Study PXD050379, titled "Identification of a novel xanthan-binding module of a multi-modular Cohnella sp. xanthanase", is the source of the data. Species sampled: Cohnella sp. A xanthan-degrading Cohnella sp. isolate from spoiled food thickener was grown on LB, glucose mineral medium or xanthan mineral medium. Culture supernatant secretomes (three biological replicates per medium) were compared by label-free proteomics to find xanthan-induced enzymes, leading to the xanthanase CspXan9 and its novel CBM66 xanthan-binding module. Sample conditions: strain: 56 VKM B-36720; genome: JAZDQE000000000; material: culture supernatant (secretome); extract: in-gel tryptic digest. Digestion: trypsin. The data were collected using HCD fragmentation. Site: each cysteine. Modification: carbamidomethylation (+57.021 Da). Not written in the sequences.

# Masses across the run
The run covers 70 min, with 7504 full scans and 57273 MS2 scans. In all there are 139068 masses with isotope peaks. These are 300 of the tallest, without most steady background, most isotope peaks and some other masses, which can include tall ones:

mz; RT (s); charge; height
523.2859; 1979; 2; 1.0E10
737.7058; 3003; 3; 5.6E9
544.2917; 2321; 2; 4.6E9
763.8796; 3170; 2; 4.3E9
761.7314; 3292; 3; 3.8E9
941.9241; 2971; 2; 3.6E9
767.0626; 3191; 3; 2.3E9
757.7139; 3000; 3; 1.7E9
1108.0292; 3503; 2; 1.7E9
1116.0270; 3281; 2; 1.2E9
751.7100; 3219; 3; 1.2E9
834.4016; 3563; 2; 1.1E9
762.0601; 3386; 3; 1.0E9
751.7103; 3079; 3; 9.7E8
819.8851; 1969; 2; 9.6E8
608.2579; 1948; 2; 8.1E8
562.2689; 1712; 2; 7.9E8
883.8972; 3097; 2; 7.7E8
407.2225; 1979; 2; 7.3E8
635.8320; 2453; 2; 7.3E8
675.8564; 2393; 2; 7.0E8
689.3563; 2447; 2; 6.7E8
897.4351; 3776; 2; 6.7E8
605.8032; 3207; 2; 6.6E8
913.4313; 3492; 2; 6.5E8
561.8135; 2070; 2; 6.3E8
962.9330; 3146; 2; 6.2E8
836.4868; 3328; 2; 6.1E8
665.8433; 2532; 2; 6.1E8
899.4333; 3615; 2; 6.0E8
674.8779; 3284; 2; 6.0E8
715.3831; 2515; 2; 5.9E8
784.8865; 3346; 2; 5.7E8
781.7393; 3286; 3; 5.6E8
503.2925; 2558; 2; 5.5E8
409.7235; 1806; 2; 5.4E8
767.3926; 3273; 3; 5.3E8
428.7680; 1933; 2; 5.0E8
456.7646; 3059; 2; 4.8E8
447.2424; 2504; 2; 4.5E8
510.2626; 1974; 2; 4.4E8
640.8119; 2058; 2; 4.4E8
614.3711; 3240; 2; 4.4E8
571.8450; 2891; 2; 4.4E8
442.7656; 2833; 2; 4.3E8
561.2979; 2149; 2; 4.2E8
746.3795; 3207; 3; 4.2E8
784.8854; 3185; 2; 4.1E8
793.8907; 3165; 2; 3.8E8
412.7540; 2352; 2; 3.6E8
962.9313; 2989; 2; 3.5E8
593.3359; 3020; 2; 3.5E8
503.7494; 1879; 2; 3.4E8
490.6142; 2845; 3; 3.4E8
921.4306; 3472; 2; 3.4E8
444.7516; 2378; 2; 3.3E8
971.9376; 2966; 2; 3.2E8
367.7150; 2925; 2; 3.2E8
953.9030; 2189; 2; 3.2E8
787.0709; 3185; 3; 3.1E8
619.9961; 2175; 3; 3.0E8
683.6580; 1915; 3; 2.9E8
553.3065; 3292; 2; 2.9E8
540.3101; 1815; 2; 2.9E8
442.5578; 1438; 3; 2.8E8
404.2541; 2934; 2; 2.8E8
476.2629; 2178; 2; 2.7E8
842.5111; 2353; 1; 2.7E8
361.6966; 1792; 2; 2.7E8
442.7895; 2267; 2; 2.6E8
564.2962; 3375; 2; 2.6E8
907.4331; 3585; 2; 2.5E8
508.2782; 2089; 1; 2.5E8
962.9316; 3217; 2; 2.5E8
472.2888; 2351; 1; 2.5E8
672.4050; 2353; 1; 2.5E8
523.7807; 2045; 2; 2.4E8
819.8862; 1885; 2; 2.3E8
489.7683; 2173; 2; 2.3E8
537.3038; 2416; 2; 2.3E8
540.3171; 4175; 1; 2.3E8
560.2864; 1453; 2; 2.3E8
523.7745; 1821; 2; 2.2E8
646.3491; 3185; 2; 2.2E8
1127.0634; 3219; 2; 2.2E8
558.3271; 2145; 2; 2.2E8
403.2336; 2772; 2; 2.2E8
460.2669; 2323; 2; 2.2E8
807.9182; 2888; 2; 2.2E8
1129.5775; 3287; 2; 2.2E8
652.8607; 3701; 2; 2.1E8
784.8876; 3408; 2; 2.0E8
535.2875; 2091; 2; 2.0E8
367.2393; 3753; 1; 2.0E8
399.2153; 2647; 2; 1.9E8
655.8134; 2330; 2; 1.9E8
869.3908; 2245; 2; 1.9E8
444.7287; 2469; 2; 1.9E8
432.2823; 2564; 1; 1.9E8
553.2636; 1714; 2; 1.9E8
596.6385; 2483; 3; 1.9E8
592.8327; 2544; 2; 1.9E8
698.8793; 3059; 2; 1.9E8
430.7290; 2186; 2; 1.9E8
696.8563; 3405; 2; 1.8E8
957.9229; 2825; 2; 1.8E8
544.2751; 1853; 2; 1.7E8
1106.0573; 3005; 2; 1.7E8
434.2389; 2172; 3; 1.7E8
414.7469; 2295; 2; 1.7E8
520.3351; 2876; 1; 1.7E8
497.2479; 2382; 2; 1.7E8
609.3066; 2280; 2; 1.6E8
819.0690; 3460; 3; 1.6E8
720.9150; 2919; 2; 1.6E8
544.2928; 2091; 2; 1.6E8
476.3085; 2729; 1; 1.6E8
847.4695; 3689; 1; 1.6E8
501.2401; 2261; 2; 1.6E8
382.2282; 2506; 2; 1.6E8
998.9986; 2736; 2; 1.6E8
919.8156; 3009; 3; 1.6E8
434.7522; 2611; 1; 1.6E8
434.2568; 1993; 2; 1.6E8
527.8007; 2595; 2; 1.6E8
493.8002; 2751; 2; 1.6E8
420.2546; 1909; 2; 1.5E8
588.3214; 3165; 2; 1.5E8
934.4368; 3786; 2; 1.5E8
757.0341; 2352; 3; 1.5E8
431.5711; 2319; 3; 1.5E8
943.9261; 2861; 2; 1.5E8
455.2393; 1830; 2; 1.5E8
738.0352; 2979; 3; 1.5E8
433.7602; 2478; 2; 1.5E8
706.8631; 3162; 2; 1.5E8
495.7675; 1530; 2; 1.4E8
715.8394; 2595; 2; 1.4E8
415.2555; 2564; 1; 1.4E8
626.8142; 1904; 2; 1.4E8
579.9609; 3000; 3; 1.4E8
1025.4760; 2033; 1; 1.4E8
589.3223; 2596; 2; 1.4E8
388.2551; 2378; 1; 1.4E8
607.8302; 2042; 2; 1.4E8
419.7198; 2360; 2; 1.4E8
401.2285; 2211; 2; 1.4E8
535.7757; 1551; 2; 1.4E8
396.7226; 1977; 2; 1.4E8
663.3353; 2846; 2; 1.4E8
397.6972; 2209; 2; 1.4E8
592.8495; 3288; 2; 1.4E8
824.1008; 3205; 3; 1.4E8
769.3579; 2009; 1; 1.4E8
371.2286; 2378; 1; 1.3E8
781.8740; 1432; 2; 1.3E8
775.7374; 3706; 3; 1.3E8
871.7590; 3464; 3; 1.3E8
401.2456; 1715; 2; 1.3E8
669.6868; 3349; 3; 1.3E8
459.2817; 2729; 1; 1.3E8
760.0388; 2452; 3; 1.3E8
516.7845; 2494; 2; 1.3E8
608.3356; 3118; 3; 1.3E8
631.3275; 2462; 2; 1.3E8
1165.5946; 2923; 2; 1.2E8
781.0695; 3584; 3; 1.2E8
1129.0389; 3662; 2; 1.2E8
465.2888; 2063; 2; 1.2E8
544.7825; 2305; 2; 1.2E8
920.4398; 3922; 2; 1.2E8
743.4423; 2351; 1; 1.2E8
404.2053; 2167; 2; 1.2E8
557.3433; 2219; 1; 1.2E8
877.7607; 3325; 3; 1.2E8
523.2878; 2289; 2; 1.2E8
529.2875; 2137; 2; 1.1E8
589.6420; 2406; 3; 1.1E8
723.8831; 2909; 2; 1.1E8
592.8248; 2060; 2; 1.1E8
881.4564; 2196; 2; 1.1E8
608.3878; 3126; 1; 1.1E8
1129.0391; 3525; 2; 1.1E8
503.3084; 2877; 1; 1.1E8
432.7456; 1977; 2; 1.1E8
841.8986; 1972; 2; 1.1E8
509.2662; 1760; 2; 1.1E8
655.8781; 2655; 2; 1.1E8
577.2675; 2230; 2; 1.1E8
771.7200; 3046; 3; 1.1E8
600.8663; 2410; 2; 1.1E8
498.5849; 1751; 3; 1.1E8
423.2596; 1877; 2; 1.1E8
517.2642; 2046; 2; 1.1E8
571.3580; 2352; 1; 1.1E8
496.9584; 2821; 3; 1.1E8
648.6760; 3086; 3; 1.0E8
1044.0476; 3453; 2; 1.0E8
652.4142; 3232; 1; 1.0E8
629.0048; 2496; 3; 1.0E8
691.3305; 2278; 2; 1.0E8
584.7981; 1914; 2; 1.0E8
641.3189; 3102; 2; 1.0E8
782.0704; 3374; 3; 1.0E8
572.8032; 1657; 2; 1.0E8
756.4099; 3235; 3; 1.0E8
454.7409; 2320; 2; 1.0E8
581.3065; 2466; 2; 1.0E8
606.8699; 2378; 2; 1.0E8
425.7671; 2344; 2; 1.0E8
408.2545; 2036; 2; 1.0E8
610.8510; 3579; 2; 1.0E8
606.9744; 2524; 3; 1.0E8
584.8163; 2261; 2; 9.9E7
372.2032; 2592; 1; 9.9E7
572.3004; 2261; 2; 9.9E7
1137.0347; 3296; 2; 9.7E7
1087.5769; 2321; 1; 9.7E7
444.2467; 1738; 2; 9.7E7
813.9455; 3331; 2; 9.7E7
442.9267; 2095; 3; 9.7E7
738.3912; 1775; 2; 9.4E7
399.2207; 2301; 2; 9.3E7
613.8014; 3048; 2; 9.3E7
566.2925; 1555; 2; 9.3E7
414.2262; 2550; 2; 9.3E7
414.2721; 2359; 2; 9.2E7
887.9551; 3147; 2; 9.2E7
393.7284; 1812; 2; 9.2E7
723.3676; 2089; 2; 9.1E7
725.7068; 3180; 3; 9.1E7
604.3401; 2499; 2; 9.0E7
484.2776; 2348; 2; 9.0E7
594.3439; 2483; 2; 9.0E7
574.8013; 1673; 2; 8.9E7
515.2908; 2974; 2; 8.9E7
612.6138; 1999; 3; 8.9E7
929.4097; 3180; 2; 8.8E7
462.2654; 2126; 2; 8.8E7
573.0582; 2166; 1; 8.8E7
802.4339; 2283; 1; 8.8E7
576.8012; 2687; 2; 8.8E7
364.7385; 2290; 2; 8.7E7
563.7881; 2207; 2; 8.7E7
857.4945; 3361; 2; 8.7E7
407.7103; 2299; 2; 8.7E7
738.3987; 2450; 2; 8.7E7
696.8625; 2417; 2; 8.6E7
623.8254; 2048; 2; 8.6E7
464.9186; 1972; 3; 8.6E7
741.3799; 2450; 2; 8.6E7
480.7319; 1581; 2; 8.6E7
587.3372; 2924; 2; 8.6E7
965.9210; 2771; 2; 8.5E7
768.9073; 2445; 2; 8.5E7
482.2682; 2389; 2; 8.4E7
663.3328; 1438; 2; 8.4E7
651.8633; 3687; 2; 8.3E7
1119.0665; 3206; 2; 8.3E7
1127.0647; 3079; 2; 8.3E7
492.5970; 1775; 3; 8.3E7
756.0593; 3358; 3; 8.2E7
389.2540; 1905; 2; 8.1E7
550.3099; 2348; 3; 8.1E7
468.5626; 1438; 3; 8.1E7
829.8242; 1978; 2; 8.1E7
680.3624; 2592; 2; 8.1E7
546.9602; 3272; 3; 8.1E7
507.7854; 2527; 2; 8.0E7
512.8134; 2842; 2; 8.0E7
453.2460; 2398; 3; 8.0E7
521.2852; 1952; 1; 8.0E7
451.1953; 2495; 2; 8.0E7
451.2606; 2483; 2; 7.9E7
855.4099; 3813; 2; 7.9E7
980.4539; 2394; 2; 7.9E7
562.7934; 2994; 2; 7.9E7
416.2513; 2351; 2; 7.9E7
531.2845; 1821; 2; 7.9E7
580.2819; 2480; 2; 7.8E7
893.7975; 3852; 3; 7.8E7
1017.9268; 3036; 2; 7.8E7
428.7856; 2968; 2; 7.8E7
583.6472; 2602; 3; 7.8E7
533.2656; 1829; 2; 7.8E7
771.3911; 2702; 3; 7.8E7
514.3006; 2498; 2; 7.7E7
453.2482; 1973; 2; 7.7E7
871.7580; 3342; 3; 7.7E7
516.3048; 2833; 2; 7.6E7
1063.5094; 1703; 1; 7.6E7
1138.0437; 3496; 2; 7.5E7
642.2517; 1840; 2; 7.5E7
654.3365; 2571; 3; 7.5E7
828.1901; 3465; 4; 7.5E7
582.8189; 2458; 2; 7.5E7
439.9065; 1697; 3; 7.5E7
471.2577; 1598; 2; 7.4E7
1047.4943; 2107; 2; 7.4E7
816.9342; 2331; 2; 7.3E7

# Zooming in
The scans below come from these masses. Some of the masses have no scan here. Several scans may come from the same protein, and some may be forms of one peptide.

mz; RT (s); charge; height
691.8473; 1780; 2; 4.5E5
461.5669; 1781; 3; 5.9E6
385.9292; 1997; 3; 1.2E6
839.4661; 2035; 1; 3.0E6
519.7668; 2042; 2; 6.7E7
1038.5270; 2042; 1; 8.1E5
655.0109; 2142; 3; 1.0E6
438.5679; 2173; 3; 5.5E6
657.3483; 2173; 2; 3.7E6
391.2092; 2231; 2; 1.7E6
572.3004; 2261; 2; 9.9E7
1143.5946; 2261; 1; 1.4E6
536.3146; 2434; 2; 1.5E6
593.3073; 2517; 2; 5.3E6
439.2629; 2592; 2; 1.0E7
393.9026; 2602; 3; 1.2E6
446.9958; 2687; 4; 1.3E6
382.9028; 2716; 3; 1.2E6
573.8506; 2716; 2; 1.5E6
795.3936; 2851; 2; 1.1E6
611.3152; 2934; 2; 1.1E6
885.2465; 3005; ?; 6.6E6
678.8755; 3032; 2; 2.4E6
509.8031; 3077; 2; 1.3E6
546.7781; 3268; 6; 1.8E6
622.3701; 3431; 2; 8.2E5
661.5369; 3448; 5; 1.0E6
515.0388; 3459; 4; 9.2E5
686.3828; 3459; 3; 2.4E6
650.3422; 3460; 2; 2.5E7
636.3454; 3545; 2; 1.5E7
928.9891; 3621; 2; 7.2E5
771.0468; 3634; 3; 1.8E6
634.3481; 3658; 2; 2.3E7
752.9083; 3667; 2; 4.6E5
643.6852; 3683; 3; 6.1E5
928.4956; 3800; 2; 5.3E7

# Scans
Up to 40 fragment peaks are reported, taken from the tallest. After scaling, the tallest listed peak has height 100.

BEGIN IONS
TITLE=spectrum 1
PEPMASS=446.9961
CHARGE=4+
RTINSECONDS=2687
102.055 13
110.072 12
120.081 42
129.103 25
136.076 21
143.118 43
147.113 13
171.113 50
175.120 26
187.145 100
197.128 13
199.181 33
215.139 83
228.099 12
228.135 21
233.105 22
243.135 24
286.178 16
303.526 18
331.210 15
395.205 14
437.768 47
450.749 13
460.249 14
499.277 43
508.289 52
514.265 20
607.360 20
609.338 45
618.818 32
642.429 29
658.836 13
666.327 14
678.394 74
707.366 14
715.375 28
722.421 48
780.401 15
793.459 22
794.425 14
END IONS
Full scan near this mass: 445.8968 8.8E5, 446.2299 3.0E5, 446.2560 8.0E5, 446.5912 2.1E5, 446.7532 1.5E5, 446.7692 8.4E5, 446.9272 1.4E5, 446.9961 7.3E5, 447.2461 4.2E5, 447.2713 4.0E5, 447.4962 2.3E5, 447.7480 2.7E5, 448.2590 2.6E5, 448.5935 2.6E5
Top hit: ILELELKHEGYEVGR [90%]
From: Response regulator transcription factor (KB449_11735, A0ABT6TH52, Cohnella hashimotonis)
What each peak is: 102.055 -> immonium E; 110.072 -> immonium H; 136.076 -> immonium Y; 175.120 -> y1; 199.181 -> a2; 331.210 -> y3; 460.249 -> y4; 658.836 -> y11++; 715.375 -> y12++

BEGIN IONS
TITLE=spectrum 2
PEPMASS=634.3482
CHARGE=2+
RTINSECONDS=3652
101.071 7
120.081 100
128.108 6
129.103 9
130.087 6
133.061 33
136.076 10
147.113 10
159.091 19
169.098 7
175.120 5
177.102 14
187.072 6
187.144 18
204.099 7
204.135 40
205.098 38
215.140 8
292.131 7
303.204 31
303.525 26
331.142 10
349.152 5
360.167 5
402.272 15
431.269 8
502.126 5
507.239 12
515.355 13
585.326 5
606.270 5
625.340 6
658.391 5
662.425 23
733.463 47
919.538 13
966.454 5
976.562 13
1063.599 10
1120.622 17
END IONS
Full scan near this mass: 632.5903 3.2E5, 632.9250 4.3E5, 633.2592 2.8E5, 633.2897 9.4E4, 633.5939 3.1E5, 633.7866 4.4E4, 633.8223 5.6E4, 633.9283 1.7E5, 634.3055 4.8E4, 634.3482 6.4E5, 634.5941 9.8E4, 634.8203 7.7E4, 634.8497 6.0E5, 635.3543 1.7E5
Top hit: FGSGWAFLVVGK [99%]
From: Superoxide dismutase (KB449_25330, A0ABT6TNJ4, Cohnella hashimotonis)
What each peak is: 120.081 -> immonium F; 129.103 -> y1-H2O; 130.087 -> y1-NH3; 147.113 -> y1; 159.091 -> immonium W; 177.102 -> a2; 204.135 -> y2; 205.098 -> b2; 292.131 -> b3; 303.204 -> y3; 331.142 -> b4-H2O; 349.152 -> b4; 402.272 -> y4; 431.269 -> int AFLV; 515.355 -> y5; 606.270 -> b6; 625.340 -> precursor-H2O++; 662.425 -> y6; 733.463 -> y7; 919.538 -> y8; 976.562 -> y9; 1063.599 -> y10; 1120.622 -> y11

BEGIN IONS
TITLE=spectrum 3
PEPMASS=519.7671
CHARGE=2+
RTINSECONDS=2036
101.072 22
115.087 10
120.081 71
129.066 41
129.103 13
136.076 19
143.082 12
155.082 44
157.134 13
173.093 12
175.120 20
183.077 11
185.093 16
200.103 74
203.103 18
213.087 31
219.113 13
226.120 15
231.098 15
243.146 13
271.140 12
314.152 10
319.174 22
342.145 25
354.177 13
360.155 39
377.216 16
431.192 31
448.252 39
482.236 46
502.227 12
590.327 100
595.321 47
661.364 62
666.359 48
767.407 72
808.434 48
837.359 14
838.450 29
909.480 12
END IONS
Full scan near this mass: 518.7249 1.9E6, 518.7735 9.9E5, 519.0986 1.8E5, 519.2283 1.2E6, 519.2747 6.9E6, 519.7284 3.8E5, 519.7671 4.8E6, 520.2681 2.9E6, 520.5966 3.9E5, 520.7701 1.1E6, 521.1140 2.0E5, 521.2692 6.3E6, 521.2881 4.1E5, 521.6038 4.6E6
Top hit: ETFAAAATTR [99%]
From: Superoxide dismutase (KB449_25330, A0ABT6TNJ4, Cohnella hashimotonis)
What each peak is: 115.087 -> int AA-CO; 120.081 -> immonium F; 143.082 -> int AA; 155.082 -> int AT-H2O; 173.093 -> int AT; 175.120 -> y1; 203.103 -> a2; 213.087 -> b2-H2O; 219.113 -> int FA; 231.098 -> b2; 360.155 -> b3-H2O; 377.216 -> y3; 431.192 -> b4-H2O; 448.252 -> y4; 502.227 -> b5-H2O; 590.327 -> y6; 661.364 -> y7; 808.434 -> y8; 909.480 -> y9

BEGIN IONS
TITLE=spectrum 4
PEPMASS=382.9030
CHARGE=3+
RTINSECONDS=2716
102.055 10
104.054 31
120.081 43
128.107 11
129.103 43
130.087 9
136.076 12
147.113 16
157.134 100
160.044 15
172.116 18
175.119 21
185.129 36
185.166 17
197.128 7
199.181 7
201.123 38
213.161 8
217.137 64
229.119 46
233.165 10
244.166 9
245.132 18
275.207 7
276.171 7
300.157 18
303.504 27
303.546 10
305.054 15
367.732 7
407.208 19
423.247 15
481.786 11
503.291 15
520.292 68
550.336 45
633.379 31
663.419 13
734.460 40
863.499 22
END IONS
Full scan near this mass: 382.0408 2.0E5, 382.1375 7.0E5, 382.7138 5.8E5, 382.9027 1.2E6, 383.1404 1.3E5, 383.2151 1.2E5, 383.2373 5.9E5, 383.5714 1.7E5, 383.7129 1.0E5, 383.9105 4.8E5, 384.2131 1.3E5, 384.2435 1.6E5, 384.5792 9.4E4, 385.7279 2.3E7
Top hit: ALVEAIGAFKK [99%]
From: ATP synthase subunit alpha (atpA, A0ABT6TVB1, Cohnella hashimotonis)
What each peak is: 102.055 -> immonium E; 120.081 -> immonium F; 129.103 -> y1-H2O; 130.087 -> y1-NH3; 147.113 -> y1; 157.134 -> a2; 185.129 -> b2; 275.207 -> y2; 300.157 -> int VEA; 367.732 -> y7++; 423.247 -> y8-H2O++; 481.786 -> y9++; 550.336 -> y5; 663.419 -> y6; 734.460 -> y7; 863.499 -> y8

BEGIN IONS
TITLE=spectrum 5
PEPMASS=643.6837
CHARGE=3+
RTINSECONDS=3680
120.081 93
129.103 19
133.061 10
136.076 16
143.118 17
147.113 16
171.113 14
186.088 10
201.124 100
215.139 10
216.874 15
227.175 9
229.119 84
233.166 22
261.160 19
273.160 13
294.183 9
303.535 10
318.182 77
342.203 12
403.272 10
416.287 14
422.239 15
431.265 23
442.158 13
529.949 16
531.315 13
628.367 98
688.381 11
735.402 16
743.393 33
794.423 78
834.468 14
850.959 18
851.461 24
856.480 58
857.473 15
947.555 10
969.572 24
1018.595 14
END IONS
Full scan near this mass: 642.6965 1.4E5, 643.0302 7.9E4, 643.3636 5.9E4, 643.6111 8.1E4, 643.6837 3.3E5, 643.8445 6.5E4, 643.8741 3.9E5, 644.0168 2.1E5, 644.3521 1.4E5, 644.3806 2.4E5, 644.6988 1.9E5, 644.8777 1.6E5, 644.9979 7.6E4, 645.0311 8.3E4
Top hit: DILPDNDKALVEAIGAFK [99%]
From: ATP synthase subunit alpha (atpA, A0ABT6TVB1, Cohnella hashimotonis)
What each peak is: 120.081 -> immonium F; 129.103 -> y1-H2O; 147.113 -> y1; 201.124 -> a2; 227.175 -> int IL; 229.119 -> b2; 294.183 -> y2; 342.203 -> b3; 422.239 -> y4; 442.158 -> int PDND; 529.949 -> y15+++; 688.381 -> y13++; 735.402 -> y7; 794.423 -> y15++; 834.468 -> y8; 850.959 -> y16++; 851.461 -> y16++ M+1; 947.555 -> y9; 1018.595 -> y10
Apparently also in the isolation window: GLFIIDPDGVLK (2+, m/z 643.87): 171.113 -> b2; 318.182 -> b3; 416.287 -> y4; 431.265 -> b4; 531.315 -> y5; 628.367 -> y6; 743.393 -> y7; 856.480 -> y8

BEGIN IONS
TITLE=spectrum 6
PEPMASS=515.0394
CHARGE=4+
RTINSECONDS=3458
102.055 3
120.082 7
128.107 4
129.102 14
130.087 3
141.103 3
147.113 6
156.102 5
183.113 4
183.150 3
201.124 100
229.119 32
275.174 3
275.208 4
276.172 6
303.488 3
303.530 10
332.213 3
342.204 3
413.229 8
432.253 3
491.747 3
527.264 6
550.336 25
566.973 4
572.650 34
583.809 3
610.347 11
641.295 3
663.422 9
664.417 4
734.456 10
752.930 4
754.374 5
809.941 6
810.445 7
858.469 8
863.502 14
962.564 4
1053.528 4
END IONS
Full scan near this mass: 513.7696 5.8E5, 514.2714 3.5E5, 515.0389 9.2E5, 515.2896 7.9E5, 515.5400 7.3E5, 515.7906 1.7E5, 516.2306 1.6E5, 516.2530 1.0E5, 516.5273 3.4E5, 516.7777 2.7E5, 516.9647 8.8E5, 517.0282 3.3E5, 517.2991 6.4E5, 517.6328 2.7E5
Against scan 5, this peptide measures about 128.10 Da heavier. Recurring here: that scan's b2, b3 and y1. Shifted by that mass, divided by the ion's charge: scan 5's y4 to 550.336 (y5 here), y7 to 863.502 (y8 here), y8 to 962.564 (y9 here), y15++ to 858.469 (y16++ here), y15+++ to 572.650 (y16+++ here).
Top hit: DILPDNDKALVEAIGAFKK [99%]
From: ATP synthase subunit alpha (atpA, A0ABT6TVB1, Cohnella hashimotonis)
What each peak is: 102.055 -> immonium E; 120.082 -> immonium F; 129.102 -> y1-H2O; 130.087 -> y1-NH3; 147.113 -> y1; 201.124 -> a2; 229.119 -> b2; 275.208 -> y2; 276.172 -> int FK; 332.213 -> y6++; 342.204 -> b3; 432.253 -> y8++; 491.747 -> b9++; 550.336 -> y5; 572.650 -> y16+++; 610.347 -> y17+++; 663.422 -> y6; 734.456 -> y7; 809.941 -> y15++; 810.445 -> y15++ M+1; 858.469 -> y16++; 863.502 -> y8; 962.564 -> y9

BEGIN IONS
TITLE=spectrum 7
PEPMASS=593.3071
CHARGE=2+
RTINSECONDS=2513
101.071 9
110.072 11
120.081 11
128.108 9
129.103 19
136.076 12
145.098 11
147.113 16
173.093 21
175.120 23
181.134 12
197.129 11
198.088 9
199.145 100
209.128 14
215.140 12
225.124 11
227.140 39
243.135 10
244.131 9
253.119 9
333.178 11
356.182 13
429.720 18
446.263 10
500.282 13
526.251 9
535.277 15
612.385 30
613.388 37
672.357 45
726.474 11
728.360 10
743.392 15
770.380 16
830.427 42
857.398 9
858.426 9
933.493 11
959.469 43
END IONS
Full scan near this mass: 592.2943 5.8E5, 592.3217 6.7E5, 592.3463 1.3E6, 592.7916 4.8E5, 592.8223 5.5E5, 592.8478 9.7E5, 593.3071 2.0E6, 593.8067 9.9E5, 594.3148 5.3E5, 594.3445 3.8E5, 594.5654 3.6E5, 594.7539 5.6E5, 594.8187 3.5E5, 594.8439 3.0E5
Top hit: (+42.01)-ALESAPELADK [80%]
From: Superoxide dismutase (KB449_25330, A0ABT6TNJ4, Cohnella hashimotonis), if the peptide is right
What each peak is: 129.103 -> y1-H2O; 147.113 -> y1; 199.145 -> a2; 209.128 -> b2-H2O; 215.140 -> int LE-CO; 225.124 -> int LE-H2O; 227.140 -> b2; 243.135 -> int LE; 244.131 -> y2-H2O; 333.178 -> y3; 356.182 -> b3; 446.263 -> y4; 526.251 -> int PELAD; 672.357 -> y6; 743.392 -> y7; 830.427 -> y8; 959.469 -> y9

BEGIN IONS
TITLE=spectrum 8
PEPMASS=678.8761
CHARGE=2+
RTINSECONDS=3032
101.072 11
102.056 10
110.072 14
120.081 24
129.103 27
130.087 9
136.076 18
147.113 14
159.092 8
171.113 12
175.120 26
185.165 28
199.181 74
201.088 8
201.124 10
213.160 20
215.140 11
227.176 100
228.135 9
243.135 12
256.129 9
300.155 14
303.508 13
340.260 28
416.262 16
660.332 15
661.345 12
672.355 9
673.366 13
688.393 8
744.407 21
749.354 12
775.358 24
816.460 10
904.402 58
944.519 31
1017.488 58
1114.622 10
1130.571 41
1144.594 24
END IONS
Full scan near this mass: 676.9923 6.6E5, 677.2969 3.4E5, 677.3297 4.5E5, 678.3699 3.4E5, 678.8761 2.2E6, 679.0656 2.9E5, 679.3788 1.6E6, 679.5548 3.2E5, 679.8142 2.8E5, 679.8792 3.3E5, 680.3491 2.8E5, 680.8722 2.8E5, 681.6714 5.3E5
Top hit: ILIIEDEDGIAR [99%]
From: Response regulator transcription factor (KB449_11735, A0ABT6TH52, Cohnella hashimotonis)
What each peak is: 102.056 -> immonium E; 171.113 -> int GI; 175.120 -> y1; 199.181 -> a2; 215.140 -> int IE-CO; 227.176 -> b2; 243.135 -> int IE; 340.260 -> b3; 416.262 -> y4; 660.332 -> y6; 775.358 -> y7; 904.402 -> y8; 1017.488 -> y9; 1130.571 -> y10

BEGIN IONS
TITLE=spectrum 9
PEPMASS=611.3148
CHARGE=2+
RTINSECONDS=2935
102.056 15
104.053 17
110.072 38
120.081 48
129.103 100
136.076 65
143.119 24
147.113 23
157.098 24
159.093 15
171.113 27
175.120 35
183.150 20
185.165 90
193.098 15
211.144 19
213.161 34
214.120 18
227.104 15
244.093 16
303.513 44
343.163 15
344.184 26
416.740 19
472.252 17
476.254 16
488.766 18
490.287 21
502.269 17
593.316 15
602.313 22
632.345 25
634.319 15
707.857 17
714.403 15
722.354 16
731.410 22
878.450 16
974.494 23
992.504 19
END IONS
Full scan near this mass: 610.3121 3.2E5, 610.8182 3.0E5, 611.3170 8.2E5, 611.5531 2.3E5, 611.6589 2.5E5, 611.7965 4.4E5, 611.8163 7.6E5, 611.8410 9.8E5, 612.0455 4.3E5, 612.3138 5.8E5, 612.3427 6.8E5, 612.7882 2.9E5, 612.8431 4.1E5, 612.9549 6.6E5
Top hit: GVGYMLKEPEV [90%]
From: Response regulator transcription factor (KB449_11735, A0ABT6TH52, Cohnella hashimotonis)
What each peak is: 102.056 -> immonium E; 104.053 -> immonium M; 129.103 -> a2; 136.076 -> immonium Y; 157.098 -> b2; 214.120 -> b3; 344.184 -> y3; 502.269 -> int MLKE; 602.313 -> precursor-H2O++; 714.403 -> y6; 878.450 -> b8

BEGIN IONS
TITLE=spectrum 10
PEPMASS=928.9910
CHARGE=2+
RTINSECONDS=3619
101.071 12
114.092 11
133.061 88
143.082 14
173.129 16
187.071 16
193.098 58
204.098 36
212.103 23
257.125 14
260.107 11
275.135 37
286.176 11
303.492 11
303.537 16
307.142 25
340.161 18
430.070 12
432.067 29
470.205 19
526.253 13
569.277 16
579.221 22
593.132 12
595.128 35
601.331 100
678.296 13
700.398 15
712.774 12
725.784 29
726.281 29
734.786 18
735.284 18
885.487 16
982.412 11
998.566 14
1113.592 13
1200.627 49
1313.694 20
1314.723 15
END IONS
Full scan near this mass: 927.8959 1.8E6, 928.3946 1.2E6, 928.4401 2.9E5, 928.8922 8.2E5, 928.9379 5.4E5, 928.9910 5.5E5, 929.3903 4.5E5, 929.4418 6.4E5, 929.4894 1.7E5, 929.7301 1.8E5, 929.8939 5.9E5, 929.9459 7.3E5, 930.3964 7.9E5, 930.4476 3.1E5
Top hit: SVEDLISDLNAVPESIR [90%]
From: a variant or close relative of Superoxide dismutase (KB449_25330, A0ABT6TNJ4, Cohnella hashimotonis)
What each peak is: 526.253 -> b5-H2O; 601.331 -> y5; 700.398 -> y6; 885.487 -> y8; 998.566 -> y9; 1113.592 -> y10; 1200.627 -> y11; 1313.694 -> y12

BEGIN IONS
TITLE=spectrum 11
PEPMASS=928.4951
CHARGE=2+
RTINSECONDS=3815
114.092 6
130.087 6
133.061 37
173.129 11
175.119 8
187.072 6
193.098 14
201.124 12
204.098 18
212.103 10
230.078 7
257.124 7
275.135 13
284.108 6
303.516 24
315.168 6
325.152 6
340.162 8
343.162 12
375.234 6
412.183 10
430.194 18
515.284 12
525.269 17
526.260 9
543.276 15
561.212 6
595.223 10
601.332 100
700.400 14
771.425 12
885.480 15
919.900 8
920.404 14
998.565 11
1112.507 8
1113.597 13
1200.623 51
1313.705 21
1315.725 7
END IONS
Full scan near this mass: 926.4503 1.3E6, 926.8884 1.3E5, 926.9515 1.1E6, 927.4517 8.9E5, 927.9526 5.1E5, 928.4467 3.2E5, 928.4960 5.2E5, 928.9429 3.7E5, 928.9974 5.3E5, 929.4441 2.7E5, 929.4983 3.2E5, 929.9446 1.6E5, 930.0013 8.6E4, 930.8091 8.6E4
Top hit: SLNDLISDLNAVP(+15.99)EAIR [45%]
From: Superoxide dismutase (KB449_25330, A0ABT6TNJ4, Cohnella hashimotonis), if the peptide is right
What each peak is: 173.129 -> a2; 175.119 -> y1; 201.124 -> b2; 230.078 -> int ND; 315.168 -> b3; 343.162 -> int LND; 412.183 -> b4-H2O; 430.194 -> b4; 515.284 -> a5; 525.269 -> b5-H2O; 543.276 -> b5; 601.332 -> y5; 700.400 -> y6; 885.480 -> y8; 998.565 -> y9; 1113.597 -> y10; 1200.623 -> y11; 1313.705 -> y12

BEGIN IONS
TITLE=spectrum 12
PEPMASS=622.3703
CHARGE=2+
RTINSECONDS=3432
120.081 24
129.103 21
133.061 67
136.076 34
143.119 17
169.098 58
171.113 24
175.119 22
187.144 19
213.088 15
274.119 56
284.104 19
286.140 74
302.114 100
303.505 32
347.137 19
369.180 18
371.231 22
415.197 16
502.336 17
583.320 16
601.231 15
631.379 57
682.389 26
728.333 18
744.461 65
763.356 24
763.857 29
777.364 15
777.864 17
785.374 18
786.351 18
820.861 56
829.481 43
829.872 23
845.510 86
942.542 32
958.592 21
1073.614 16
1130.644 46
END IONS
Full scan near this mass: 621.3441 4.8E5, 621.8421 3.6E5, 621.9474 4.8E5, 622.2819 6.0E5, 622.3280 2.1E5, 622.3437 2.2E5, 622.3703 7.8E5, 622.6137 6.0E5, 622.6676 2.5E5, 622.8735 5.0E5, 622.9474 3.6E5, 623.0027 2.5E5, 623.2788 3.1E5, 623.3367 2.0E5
Top hit: IGDLTIELITR [95%]
From: Response regulator transcription factor (KB449_11735, A0ABT6TH52, Cohnella hashimotonis)
What each peak is: 143.119 -> a2; 171.113 -> b2; 175.119 -> y1; 286.140 -> b3; 502.336 -> y4; 631.379 -> y5; 744.461 -> y6; 845.510 -> y7; 958.592 -> y8; 1073.614 -> y9; 1130.644 -> y10

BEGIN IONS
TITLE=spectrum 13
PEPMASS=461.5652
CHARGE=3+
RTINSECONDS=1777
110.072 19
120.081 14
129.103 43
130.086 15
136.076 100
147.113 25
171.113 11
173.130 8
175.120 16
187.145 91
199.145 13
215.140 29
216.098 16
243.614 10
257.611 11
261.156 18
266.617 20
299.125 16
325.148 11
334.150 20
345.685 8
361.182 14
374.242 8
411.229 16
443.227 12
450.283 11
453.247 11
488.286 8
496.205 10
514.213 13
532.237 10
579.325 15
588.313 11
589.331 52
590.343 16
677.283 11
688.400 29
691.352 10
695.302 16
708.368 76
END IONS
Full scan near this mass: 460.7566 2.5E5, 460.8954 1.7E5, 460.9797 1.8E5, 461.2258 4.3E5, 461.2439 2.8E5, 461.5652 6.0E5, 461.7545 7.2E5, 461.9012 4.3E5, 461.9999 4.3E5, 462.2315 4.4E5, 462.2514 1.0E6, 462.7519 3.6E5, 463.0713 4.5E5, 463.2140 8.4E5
Top hit: (+42.01)-HHNTYVTNLNK [90%]
From: Superoxide dismutase (KB449_25330, A0ABT6TNJ4, Cohnella hashimotonis)
What each peak is: 110.072 -> immonium H; 129.103 -> y1-H2O; 130.086 -> y1-NH3; 136.076 -> immonium Y; 147.113 -> y1; 216.098 -> int NT; 257.611 -> b4-H2O++; 261.156 -> y2; 266.617 -> b4++; 299.125 -> b2-H2O; 374.242 -> y3; 443.227 -> int TNLN; 488.286 -> y4; 514.213 -> b4-H2O; 532.237 -> b4; 589.331 -> y5; 677.283 -> b5-H2O; 688.400 -> y6; 695.302 -> b5

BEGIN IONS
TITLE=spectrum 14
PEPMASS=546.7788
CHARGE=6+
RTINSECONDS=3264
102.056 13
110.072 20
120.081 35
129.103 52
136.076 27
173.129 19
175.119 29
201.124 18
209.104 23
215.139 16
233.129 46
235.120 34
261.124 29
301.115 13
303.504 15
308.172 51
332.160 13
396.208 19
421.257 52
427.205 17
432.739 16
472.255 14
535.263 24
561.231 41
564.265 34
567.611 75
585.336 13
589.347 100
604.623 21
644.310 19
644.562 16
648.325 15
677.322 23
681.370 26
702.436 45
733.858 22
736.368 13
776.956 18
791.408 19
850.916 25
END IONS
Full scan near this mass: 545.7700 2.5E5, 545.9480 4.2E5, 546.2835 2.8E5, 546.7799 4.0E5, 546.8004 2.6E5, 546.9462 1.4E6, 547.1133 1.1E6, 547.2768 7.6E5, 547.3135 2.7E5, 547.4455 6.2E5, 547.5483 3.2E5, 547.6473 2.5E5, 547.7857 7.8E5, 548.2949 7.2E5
Top hit: AHVLPALPYSNDALEPHIDALTMEIHHDR [90%]
From: Superoxide dismutase (KB449_25330, A0ABT6TNJ4, Cohnella hashimotonis)
What each peak is: 102.056 -> immonium E; 110.072 -> immonium H; 136.076 -> immonium Y; 175.119 -> y1; 209.104 -> b2; 301.115 -> int NDA; 308.172 -> b3; 421.257 -> b4; 427.205 -> y3; 564.265 -> y4; 589.347 -> b6; 702.436 -> b7

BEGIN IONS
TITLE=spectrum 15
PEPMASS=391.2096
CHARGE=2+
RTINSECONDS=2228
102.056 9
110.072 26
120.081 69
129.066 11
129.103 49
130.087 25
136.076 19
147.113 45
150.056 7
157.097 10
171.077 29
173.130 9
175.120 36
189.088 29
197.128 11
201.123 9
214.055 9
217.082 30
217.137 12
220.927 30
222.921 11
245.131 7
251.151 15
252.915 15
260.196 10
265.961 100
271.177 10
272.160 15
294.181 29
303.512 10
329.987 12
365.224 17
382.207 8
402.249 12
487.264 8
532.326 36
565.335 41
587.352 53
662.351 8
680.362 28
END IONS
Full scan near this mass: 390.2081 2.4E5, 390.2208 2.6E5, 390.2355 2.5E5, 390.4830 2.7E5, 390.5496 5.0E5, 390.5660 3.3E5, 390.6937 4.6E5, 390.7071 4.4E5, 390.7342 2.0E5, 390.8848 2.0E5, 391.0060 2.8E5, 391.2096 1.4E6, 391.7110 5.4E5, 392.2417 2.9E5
Top hit: TDSLAFK [99%]
From: Phosphatidylglycerol--prolipoprotein diacylglyceryl transferase (lgt, A0A3D9I6X0, Cohnella phaseoli)
What each peak is: 120.081 -> immonium F; 129.103 -> y1-H2O; 130.087 -> y1-NH3; 147.113 -> y1; 189.088 -> a2; 217.082 -> b2; 272.160 -> int SLA; 294.181 -> y2; 382.207 -> precursor-H2O++; 565.335 -> y5; 662.351 -> y6-H2O; 680.362 -> y6

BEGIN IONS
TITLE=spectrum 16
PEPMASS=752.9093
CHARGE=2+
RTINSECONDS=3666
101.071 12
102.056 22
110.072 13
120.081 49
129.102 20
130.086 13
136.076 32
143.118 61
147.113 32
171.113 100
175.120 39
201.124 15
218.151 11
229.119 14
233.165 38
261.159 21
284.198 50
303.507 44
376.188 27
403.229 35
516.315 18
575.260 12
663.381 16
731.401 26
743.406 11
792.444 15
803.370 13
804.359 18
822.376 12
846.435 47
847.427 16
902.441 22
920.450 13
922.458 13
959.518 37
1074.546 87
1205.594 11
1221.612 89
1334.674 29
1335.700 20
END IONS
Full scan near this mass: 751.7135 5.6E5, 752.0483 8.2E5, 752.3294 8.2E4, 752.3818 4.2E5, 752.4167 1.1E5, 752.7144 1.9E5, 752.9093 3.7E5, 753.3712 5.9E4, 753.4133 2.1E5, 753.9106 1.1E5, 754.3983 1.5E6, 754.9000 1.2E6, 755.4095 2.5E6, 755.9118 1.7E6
Top hit: AVLFDLDNTILDR [99%]
From: Putative hydrolase of the HAD superfamily (DFP98_103436, A0A3D9KJ70, Cohnella phaseoli)
What each peak is: 120.081 -> immonium F; 143.118 -> a2; 171.113 -> b2; 175.120 -> y1; 201.124 -> int DL-CO; 229.119 -> int DL; 233.165 -> int LF-CO; 261.159 -> int LF; 284.198 -> b3; 376.188 -> int LFD; 403.229 -> y3; 516.315 -> y4; 731.401 -> y6; 846.435 -> y7; 959.518 -> y8; 1074.546 -> y9; 1221.612 -> y10

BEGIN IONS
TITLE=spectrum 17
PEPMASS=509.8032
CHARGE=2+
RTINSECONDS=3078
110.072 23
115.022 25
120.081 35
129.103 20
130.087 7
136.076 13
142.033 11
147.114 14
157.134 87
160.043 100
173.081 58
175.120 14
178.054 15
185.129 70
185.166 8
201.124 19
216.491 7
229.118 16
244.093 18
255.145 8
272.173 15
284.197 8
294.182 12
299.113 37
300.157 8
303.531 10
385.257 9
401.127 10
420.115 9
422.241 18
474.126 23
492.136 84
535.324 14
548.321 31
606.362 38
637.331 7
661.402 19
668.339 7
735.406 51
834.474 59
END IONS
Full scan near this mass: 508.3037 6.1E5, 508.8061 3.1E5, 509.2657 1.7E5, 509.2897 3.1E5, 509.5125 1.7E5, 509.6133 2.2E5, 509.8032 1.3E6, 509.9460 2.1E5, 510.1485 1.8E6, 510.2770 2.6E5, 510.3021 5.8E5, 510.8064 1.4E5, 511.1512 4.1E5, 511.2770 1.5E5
Compared with scan 4, this peptide measures about 128.10 Da lighter. Shared peaks include that scan's b2 and y1. Shifted by that mass: that scan's y5 to 422.241 (y4 here), y6 to 535.324 (y5 here), y7 to 606.362 (y6 here), y8 to 735.406 (y7 here).
Top hit: ALVEAIGAFK [99%]
From: ATP synthase subunit alpha (atpA, A0ABT6TVB1, Cohnella hashimotonis)
What each peak is: 120.081 -> immonium F; 129.103 -> y1-H2O; 130.087 -> y1-NH3; 147.114 -> y1; 157.134 -> a2; 185.129 -> b2; 284.197 -> b3; 294.182 -> y2; 300.157 -> int VEA; 422.241 -> y4; 535.324 -> y5; 606.362 -> y6; 735.406 -> y7; 834.474 -> y8

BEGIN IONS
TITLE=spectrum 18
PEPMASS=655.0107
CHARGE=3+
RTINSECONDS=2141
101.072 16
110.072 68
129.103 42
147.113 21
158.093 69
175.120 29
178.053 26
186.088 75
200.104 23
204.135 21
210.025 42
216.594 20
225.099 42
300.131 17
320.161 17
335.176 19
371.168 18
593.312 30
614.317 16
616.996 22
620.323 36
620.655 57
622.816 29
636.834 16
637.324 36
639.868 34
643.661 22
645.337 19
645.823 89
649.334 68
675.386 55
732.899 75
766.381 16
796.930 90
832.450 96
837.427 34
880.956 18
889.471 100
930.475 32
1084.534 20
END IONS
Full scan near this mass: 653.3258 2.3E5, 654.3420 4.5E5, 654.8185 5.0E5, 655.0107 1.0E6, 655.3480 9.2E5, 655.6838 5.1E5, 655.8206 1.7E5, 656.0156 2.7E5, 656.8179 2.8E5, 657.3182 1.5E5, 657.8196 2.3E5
Top hit: NANAQDAHEAIRPTSVLR [90%]
From: DNA topoisomerase 1 (topA, A0ABT6THC6, Cohnella hashimotonis)
What each peak is: 101.072 -> immonium Q; 110.072 -> immonium H; 158.093 -> a2; 175.120 -> y1; 186.088 -> b2; 200.104 -> int AQ; 300.131 -> b3; 371.168 -> b4; 593.312 -> y16+++; 616.996 -> y17+++; 639.868 -> y11++; 649.334 -> precursor-NH3+++; 675.386 -> y12++; 732.899 -> y13++; 796.930 -> y14++; 832.450 -> y15++; 880.956 -> y16-NH3++; 889.471 -> y16++

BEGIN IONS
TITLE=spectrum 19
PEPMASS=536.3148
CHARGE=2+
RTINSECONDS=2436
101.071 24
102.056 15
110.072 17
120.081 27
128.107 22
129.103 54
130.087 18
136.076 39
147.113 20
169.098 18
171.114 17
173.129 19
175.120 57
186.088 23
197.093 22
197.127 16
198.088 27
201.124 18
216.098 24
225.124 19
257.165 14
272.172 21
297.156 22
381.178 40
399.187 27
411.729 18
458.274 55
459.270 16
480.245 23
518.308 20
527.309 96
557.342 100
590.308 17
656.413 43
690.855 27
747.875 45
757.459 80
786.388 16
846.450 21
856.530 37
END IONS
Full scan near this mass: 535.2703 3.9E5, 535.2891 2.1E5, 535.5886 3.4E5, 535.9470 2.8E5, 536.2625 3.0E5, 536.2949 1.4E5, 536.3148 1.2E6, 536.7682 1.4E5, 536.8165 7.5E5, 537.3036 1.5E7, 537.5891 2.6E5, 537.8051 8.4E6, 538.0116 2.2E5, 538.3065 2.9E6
Top hit: QSVTVVPVSR [99%]
From: YheC/YheD family protein (KB449_07535, A0ABT6TDN4, Cohnella hashimotonis)
What each peak is: 101.071 -> a1; 173.129 -> int VT-CO; 175.120 -> y1; 197.127 -> int VP; 198.088 -> b2-H2O; 201.124 -> int VT; 216.098 -> b2; 297.156 -> b3-H2O; 399.187 -> b4-NH3; 458.274 -> y4; 527.309 -> precursor-H2O++; 557.342 -> y5; 656.413 -> y6; 757.459 -> y7; 856.530 -> y8

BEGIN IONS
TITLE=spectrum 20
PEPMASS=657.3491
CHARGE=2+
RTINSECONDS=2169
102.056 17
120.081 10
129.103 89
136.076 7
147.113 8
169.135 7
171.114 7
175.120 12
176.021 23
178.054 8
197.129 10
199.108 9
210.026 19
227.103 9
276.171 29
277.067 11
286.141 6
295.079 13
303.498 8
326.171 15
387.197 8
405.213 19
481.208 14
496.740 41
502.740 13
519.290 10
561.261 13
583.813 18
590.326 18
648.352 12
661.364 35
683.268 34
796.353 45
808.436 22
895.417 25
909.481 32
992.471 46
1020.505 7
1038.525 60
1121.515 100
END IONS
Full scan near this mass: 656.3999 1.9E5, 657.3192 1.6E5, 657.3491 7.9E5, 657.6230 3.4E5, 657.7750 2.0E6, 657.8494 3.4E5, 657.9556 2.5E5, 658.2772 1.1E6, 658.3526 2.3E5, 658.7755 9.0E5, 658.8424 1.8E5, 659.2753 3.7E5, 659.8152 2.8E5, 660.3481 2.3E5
Relative to scan 3, the neutral mass is about 275.16 Da heavier. The peaks in common include scan 3's y1, y6, y7, y8 and y9.
Top hit: FKETFAAAATTR [99%]
From: Superoxide dismutase (KB449_25330, A0ABT6TNJ4, Cohnella hashimotonis)
What each peak is: 102.056 -> immonium E; 120.081 -> immonium F; 175.120 -> y1; 276.171 -> b2; 405.213 -> b3; 519.290 -> y5; 583.813 -> y11++; 590.326 -> y6; 661.364 -> y7; 808.436 -> y8; 909.481 -> y9; 1038.525 -> b10

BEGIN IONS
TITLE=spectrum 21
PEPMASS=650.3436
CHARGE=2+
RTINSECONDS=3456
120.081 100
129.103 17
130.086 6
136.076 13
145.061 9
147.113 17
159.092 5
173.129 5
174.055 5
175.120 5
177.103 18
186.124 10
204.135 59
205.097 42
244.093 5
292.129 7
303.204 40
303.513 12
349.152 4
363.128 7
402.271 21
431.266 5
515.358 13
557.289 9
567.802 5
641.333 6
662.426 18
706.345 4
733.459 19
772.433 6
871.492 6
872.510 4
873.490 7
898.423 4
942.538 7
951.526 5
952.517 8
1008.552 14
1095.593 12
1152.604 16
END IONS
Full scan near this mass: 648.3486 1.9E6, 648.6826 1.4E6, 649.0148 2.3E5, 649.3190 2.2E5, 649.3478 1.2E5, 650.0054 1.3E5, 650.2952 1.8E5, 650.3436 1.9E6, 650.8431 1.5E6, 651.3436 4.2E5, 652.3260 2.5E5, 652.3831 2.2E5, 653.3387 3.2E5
Compared with scan 2, this peptide measures about 31.99 Da heavier. The peaks in common include scan 2's b4, y1, y2, y3, y4, y5, y6 and y7. Moved by the same mass: scan 2's y8 to 951.526, y9 to 1008.552, y10 to 1095.593, y11 to 1152.604.
Top hit: FGSGW(+31.99)AFLVVGK [90%]
From: Superoxide dismutase (KB449_25330, A0ABT6TNJ4, Cohnella hashimotonis)
What each peak is: 120.081 -> immonium F; 129.103 -> y1-H2O; 130.086 -> y1-NH3; 145.061 -> int GS; 147.113 -> y1; 159.092 -> immonium W; 177.103 -> a2; 186.124 -> y2-H2O; 204.135 -> y2; 205.097 -> b2; 292.129 -> b3; 303.204 -> y3; 349.152 -> b4; 363.128 -> int SGW(+31.99); 402.271 -> y4; 431.266 -> int AFLV; 515.358 -> y5; 567.802 -> y11-H2O++; 641.333 -> precursor-H2O++; 662.426 -> y6; 733.459 -> y7; 951.526 -> y8; 1008.552 -> y9; 1095.593 -> y10; 1152.604 -> y11

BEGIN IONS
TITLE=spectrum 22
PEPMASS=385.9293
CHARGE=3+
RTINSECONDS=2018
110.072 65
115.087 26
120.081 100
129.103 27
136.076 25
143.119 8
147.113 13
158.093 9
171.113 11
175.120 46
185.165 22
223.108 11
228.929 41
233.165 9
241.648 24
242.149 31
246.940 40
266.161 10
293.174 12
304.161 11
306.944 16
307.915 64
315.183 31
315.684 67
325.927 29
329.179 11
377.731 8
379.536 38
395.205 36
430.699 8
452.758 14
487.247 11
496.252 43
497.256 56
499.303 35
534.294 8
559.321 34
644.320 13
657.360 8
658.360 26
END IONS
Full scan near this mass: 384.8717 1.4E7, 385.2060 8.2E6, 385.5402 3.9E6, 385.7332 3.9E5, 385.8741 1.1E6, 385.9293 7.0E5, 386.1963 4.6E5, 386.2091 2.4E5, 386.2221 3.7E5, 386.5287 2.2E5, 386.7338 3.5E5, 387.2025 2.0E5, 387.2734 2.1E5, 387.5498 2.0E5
Top hit: unassigned

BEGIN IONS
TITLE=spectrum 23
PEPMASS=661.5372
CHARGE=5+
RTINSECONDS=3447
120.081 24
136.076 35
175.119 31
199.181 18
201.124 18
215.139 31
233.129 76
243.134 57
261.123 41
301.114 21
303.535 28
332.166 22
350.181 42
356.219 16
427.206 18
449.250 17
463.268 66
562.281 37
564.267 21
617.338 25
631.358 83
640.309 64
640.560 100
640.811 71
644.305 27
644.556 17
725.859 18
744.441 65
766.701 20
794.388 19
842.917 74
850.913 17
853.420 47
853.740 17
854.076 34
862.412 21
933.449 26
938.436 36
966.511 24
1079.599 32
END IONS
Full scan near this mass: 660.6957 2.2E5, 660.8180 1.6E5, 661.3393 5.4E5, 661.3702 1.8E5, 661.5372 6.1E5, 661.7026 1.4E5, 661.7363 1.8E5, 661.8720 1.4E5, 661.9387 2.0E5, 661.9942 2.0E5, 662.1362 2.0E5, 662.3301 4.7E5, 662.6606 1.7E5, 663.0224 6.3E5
Top hit: (+27.99)-AHVLPALPYSNDALEPHIDALTMEIHHDR [35%]
From: Superoxide dismutase (KB449_25330, A0ABT6TNJ4, Cohnella hashimotonis), if the peptide is right
What each peak is: 136.076 -> immonium Y; 175.119 -> y1; 301.114 -> int NDA; 427.206 -> y3; 449.250 -> b4; 562.281 -> y14+++; 564.267 -> y4; 617.338 -> b6; 725.859 -> y12++; 794.388 -> y13++; 842.917 -> y14++

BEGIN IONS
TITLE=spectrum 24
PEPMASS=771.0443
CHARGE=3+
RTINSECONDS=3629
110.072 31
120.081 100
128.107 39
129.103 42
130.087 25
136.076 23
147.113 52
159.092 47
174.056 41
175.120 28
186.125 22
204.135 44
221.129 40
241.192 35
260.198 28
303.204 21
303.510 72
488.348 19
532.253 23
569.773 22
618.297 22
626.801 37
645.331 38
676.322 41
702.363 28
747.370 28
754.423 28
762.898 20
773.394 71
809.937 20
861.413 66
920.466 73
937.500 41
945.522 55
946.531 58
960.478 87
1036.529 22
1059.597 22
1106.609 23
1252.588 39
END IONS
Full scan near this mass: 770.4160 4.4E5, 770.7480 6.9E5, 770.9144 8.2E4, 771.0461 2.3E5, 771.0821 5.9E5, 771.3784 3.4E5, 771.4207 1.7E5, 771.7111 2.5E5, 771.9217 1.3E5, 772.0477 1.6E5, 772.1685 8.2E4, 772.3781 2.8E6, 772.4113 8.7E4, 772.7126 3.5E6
Top hit: RPDYIGAFW(+31.99)NVVNWEEVGK [90%]
From: Superoxide dismutase (KB449_25330, A0ABT6TNJ4, Cohnella hashimotonis)
What each peak is: 120.081 -> immonium F; 129.103 -> y1-H2O; 130.087 -> y1-NH3; 136.076 -> immonium Y; 147.113 -> y1; 159.092 -> immonium W; 186.125 -> y2-H2O; 204.135 -> y2; 303.204 -> y3; 532.253 -> b4; 569.773 -> b9++; 626.801 -> b10++; 645.331 -> b5; 676.322 -> b11++; 702.363 -> b6; 747.370 -> y6; 773.394 -> b7; 861.413 -> y7; 920.466 -> b8; 960.478 -> y8; 1252.588 -> b10

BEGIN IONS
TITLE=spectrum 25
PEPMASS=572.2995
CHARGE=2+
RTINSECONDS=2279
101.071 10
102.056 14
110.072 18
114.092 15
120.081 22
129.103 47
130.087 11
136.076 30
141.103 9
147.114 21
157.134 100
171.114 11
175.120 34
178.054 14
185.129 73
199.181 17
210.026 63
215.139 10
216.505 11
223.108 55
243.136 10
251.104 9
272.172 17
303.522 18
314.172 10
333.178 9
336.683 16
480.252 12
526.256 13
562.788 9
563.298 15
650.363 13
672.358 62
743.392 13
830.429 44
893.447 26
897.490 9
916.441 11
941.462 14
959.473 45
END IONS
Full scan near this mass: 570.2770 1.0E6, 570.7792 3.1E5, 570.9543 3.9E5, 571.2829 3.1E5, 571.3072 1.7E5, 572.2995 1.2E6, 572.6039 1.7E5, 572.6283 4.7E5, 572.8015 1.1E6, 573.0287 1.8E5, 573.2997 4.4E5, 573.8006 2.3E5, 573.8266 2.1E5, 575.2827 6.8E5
Top hit: ALESAPELADK [99%]
From: Superoxide dismutase (KB449_25330, A0ABT6TNJ4, Cohnella hashimotonis)
What each peak is: 102.056 -> immonium E; 129.103 -> y1-H2O; 130.087 -> y1-NH3; 147.114 -> y1; 157.134 -> a2; 185.129 -> b2; 215.139 -> int LE-CO; 243.136 -> int LE; 314.172 -> b3; 333.178 -> y3; 336.683 -> y6++; 526.256 -> int PELAD; 563.298 -> precursor-H2O++; 672.358 -> y6; 743.392 -> y7; 830.429 -> y8; 941.462 -> y9-H2O; 959.473 -> y9

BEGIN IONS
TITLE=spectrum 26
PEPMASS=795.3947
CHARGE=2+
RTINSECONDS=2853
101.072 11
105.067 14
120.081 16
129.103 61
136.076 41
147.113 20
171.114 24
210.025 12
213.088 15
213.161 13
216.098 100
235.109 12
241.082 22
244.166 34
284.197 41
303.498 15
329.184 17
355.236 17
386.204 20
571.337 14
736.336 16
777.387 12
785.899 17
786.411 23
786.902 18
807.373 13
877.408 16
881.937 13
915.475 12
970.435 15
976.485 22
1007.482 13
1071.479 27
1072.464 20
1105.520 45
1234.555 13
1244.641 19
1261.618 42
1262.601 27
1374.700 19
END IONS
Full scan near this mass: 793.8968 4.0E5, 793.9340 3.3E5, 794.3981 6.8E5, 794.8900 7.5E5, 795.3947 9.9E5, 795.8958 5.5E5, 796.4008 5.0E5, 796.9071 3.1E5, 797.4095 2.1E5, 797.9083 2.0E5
Top hit: SQIGVEVENDFQPK [99%]
From: DNA topoisomerase 1 (topA, A0ABT6THC6, Cohnella hashimotonis)
What each peak is: 101.072 -> immonium Q; 120.081 -> immonium F; 129.103 -> y1-H2O; 147.113 -> y1; 171.114 -> int IG; 216.098 -> b2; 244.166 -> y2; 329.184 -> b3; 386.204 -> b4; 877.408 -> y7; 976.485 -> y8; 1105.520 -> y9; 1261.618 -> y11; 1374.700 -> y12

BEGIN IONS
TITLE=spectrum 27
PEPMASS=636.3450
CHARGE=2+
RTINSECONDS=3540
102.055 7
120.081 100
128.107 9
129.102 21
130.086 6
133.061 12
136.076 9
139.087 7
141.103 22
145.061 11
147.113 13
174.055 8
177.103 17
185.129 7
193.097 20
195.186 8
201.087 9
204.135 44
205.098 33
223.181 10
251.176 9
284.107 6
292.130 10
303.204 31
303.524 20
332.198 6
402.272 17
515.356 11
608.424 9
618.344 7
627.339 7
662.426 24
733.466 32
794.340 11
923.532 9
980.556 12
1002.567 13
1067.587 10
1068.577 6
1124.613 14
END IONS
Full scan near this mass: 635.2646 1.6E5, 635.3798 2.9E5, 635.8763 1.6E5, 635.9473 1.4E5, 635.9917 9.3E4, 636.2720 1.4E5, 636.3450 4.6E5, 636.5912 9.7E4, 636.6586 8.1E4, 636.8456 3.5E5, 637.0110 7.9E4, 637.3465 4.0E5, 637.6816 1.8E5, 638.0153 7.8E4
Compared with scan 2, this peptide measures about 3.99 Da heavier. Shared peaks include scan 2's b3, y1, y2, y3, y4, y5, y6 and y7. Moved by the same mass: that scan's y8 to 923.532, y9 to 980.556, y10 to 1067.587, y11 to 1124.613.
Top hit: FGSGW(+3.99)AFLVVGK [90%]
From: Superoxide dismutase (KB449_25330, A0ABT6TNJ4, Cohnella hashimotonis)
What each peak is: 120.081 -> immonium F; 129.102 -> y1-H2O; 130.086 -> y1-NH3; 145.061 -> int GS; 147.113 -> y1; 177.103 -> a2; 204.135 -> y2; 205.098 -> b2; 292.130 -> b3; 303.204 -> y3; 332.198 -> int AFL; 402.272 -> y4; 515.356 -> y5; 627.339 -> precursor-H2O++; 662.426 -> y6; 733.466 -> y7; 923.532 -> y8; 980.556 -> y9; 1067.587 -> y10; 1124.613 -> y11

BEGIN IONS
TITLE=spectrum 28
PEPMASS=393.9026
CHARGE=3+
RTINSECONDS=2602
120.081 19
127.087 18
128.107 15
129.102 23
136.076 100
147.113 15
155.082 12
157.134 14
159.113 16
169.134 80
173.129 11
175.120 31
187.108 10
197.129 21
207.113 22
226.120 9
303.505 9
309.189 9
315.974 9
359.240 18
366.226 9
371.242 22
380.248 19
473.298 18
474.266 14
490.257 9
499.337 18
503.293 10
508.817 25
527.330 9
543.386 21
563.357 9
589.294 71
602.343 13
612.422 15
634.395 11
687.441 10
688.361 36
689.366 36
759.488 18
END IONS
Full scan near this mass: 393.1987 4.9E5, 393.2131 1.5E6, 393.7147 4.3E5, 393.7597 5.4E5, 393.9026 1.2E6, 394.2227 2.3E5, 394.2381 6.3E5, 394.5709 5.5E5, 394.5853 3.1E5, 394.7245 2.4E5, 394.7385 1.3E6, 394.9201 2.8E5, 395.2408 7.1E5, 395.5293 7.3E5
Top hit: YASVFLKPVR [99%]
From: YheC/YheD family protein (KB449_07535, A0ABT6TDN4, Cohnella hashimotonis)
What each peak is: 120.081 -> immonium F; 136.076 -> immonium Y; 175.120 -> y1; 207.113 -> a2; 371.242 -> y3; 380.248 -> y6++; 473.298 -> y8++; 499.337 -> y4; 503.293 -> b9++; 508.817 -> y9++; 612.422 -> y5; 759.488 -> y6

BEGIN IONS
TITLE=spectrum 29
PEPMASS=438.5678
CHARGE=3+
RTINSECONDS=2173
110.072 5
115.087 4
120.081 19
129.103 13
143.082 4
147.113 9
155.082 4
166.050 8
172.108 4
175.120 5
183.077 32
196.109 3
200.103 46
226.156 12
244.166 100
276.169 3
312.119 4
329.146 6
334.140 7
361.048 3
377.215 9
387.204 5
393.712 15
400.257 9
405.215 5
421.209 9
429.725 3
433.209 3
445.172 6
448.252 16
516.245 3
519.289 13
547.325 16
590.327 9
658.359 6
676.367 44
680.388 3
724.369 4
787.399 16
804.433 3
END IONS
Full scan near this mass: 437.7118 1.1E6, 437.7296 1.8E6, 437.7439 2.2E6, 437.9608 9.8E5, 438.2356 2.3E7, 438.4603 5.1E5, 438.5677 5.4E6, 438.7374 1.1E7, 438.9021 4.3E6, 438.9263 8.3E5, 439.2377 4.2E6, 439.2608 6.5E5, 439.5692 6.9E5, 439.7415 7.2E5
The same neutral mass as scan 20, in a different charge state and at about the same time. Shared peaks include that scan's b2, b3, y1, y5 and y6.
Top hit: FKETFAAAATTR [99%]
From: Superoxide dismutase (KB449_25330, A0ABT6TNJ4, Cohnella hashimotonis)
What each peak is: 120.081 -> immonium F; 175.120 -> y1; 276.169 -> b2; 377.215 -> y3; 387.204 -> b3-H2O; 405.215 -> b3; 448.252 -> y4; 519.289 -> y5; 590.327 -> y6; 724.369 -> b6

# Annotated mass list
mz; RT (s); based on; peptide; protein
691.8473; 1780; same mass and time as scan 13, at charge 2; (+42.01)-HHNTYVTNLNK; Superoxide dismutase (A0ABT6TNJ4)
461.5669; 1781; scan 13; (+42.01)-HHNTYVTNLNK; Superoxide dismutase (A0ABT6TNJ4)
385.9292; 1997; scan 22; unlabelled; -
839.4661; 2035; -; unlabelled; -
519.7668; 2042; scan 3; ETFAAAATTR; Superoxide dismutase (A0ABT6TNJ4)
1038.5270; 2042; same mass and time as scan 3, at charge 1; ETFAAAATTR; Superoxide dismutase (A0ABT6TNJ4)
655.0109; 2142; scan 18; NANAQDAHEAIRPTSVLR; topA
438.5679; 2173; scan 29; FKETFAAAATTR; Superoxide dismutase (A0ABT6TNJ4)
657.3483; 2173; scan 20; FKETFAAAATTR; Superoxide dismutase (A0ABT6TNJ4)
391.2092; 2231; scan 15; TDSLAFK; lgt
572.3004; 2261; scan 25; ALESAPELADK; Superoxide dismutase (A0ABT6TNJ4)
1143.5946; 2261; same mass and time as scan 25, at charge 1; ALESAPELADK; Superoxide dismutase (A0ABT6TNJ4)
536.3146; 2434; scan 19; QSVTVVPVSR; YheC/YheD family protein (A0ABT6TDN4)
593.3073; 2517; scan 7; (+42.01)-ALESAPELADK (uncertain); Superoxide dismutase (A0ABT6TNJ4), if the peptide is right
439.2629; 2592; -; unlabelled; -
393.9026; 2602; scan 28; YASVFLKPVR; YheC/YheD family protein (A0ABT6TDN4)
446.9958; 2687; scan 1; ILELELKHEGYEVGR; Response regulator transcription factor (A0ABT6TH52)
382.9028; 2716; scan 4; ALVEAIGAFKK; atpA
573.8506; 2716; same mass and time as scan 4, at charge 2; ALVEAIGAFKK; atpA
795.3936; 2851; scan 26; SQIGVEVENDFQPK; topA
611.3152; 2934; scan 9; GVGYMLKEPEV; Response regulator transcription factor (A0ABT6TH52)
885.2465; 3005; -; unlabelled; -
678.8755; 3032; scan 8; ILIIEDEDGIAR; Response regulator transcription factor (A0ABT6TH52)
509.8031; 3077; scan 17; ALVEAIGAFK; atpA
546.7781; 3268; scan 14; AHVLPALPYSNDALEPHIDALTMEIHHDR; Superoxide dismutase (A0ABT6TNJ4)
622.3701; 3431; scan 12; IGDLTIELITR; Response regulator transcription factor (A0ABT6TH52)
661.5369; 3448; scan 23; (+27.99)-AHVLPALPYSNDALEPHIDALTMEIHHDR (only a guess); Superoxide dismutase (A0ABT6TNJ4), if the peptide is right
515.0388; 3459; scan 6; DILPDNDKALVEAIGAFKK; atpA
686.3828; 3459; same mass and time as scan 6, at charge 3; DILPDNDKALVEAIGAFKK; atpA
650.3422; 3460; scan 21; FGSGW(+31.99)AFLVVGK; Superoxide dismutase (A0ABT6TNJ4)
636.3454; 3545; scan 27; FGSGW(+3.99)AFLVVGK; Superoxide dismutase (A0ABT6TNJ4)
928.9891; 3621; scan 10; SVEDLISDLNAVPESIR; a variant or close relative of Superoxide dismutase (A0ABT6TNJ4)
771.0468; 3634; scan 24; RPDYIGAFW(+31.99)NVVNWEEVGK; Superoxide dismutase (A0ABT6TNJ4)
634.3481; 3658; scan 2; FGSGWAFLVVGK; Superoxide dismutase (A0ABT6TNJ4)
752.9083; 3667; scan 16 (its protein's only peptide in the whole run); AVLFDLDNTILDR; Putative hydrolase of the HAD superfamily (A0A3D9KJ70) (rests on one peptide)
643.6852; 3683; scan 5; DILPDNDKALVEAIGAFK; atpA
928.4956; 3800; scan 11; SLNDLISDLNAVP(+15.99)EAIR (only a guess); Superoxide dismutase (A0ABT6TNJ4), if the peptide is right

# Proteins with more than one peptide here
- Scans 1, 8, 9 and 12: 4 peptides of Response regulator transcription factor (KB449_11735, A0ABT6TH52, Cohnella hashimotonis). These scans cover residues 5-31, 135-145 and 221-231 of its 231 residues.
- Scans 2, 3, 10, 13, 14, 20, 21, 24, 25, 27 and 29: 8 peptides of Superoxide dismutase (KB449_25330, A0ABT6TNJ4, Cohnella hashimotonis) or of its close relatives. Scans 7, 11 and 23 may belong here too.
- Scans 4, 5, 6 and 17: 4 peptides of ATP synthase subunit alpha (atpA, A0ABT6TVB1, Cohnella hashimotonis). These scans cover residues 480-498 of its 504 residues.
- Scans 18 and 26: 2 peptides of DNA topoisomerase 1 (topA, A0ABT6THC6, Cohnella hashimotonis). These scans cover residues 40-53 and 338-355 of its 698 residues.
- Scans 19 and 28: 2 peptides of YheC/YheD family protein (KB449_07535, A0ABT6TDN4, Cohnella hashimotonis). These scans cover residues 48-57 and 242-251 of its 455 residues.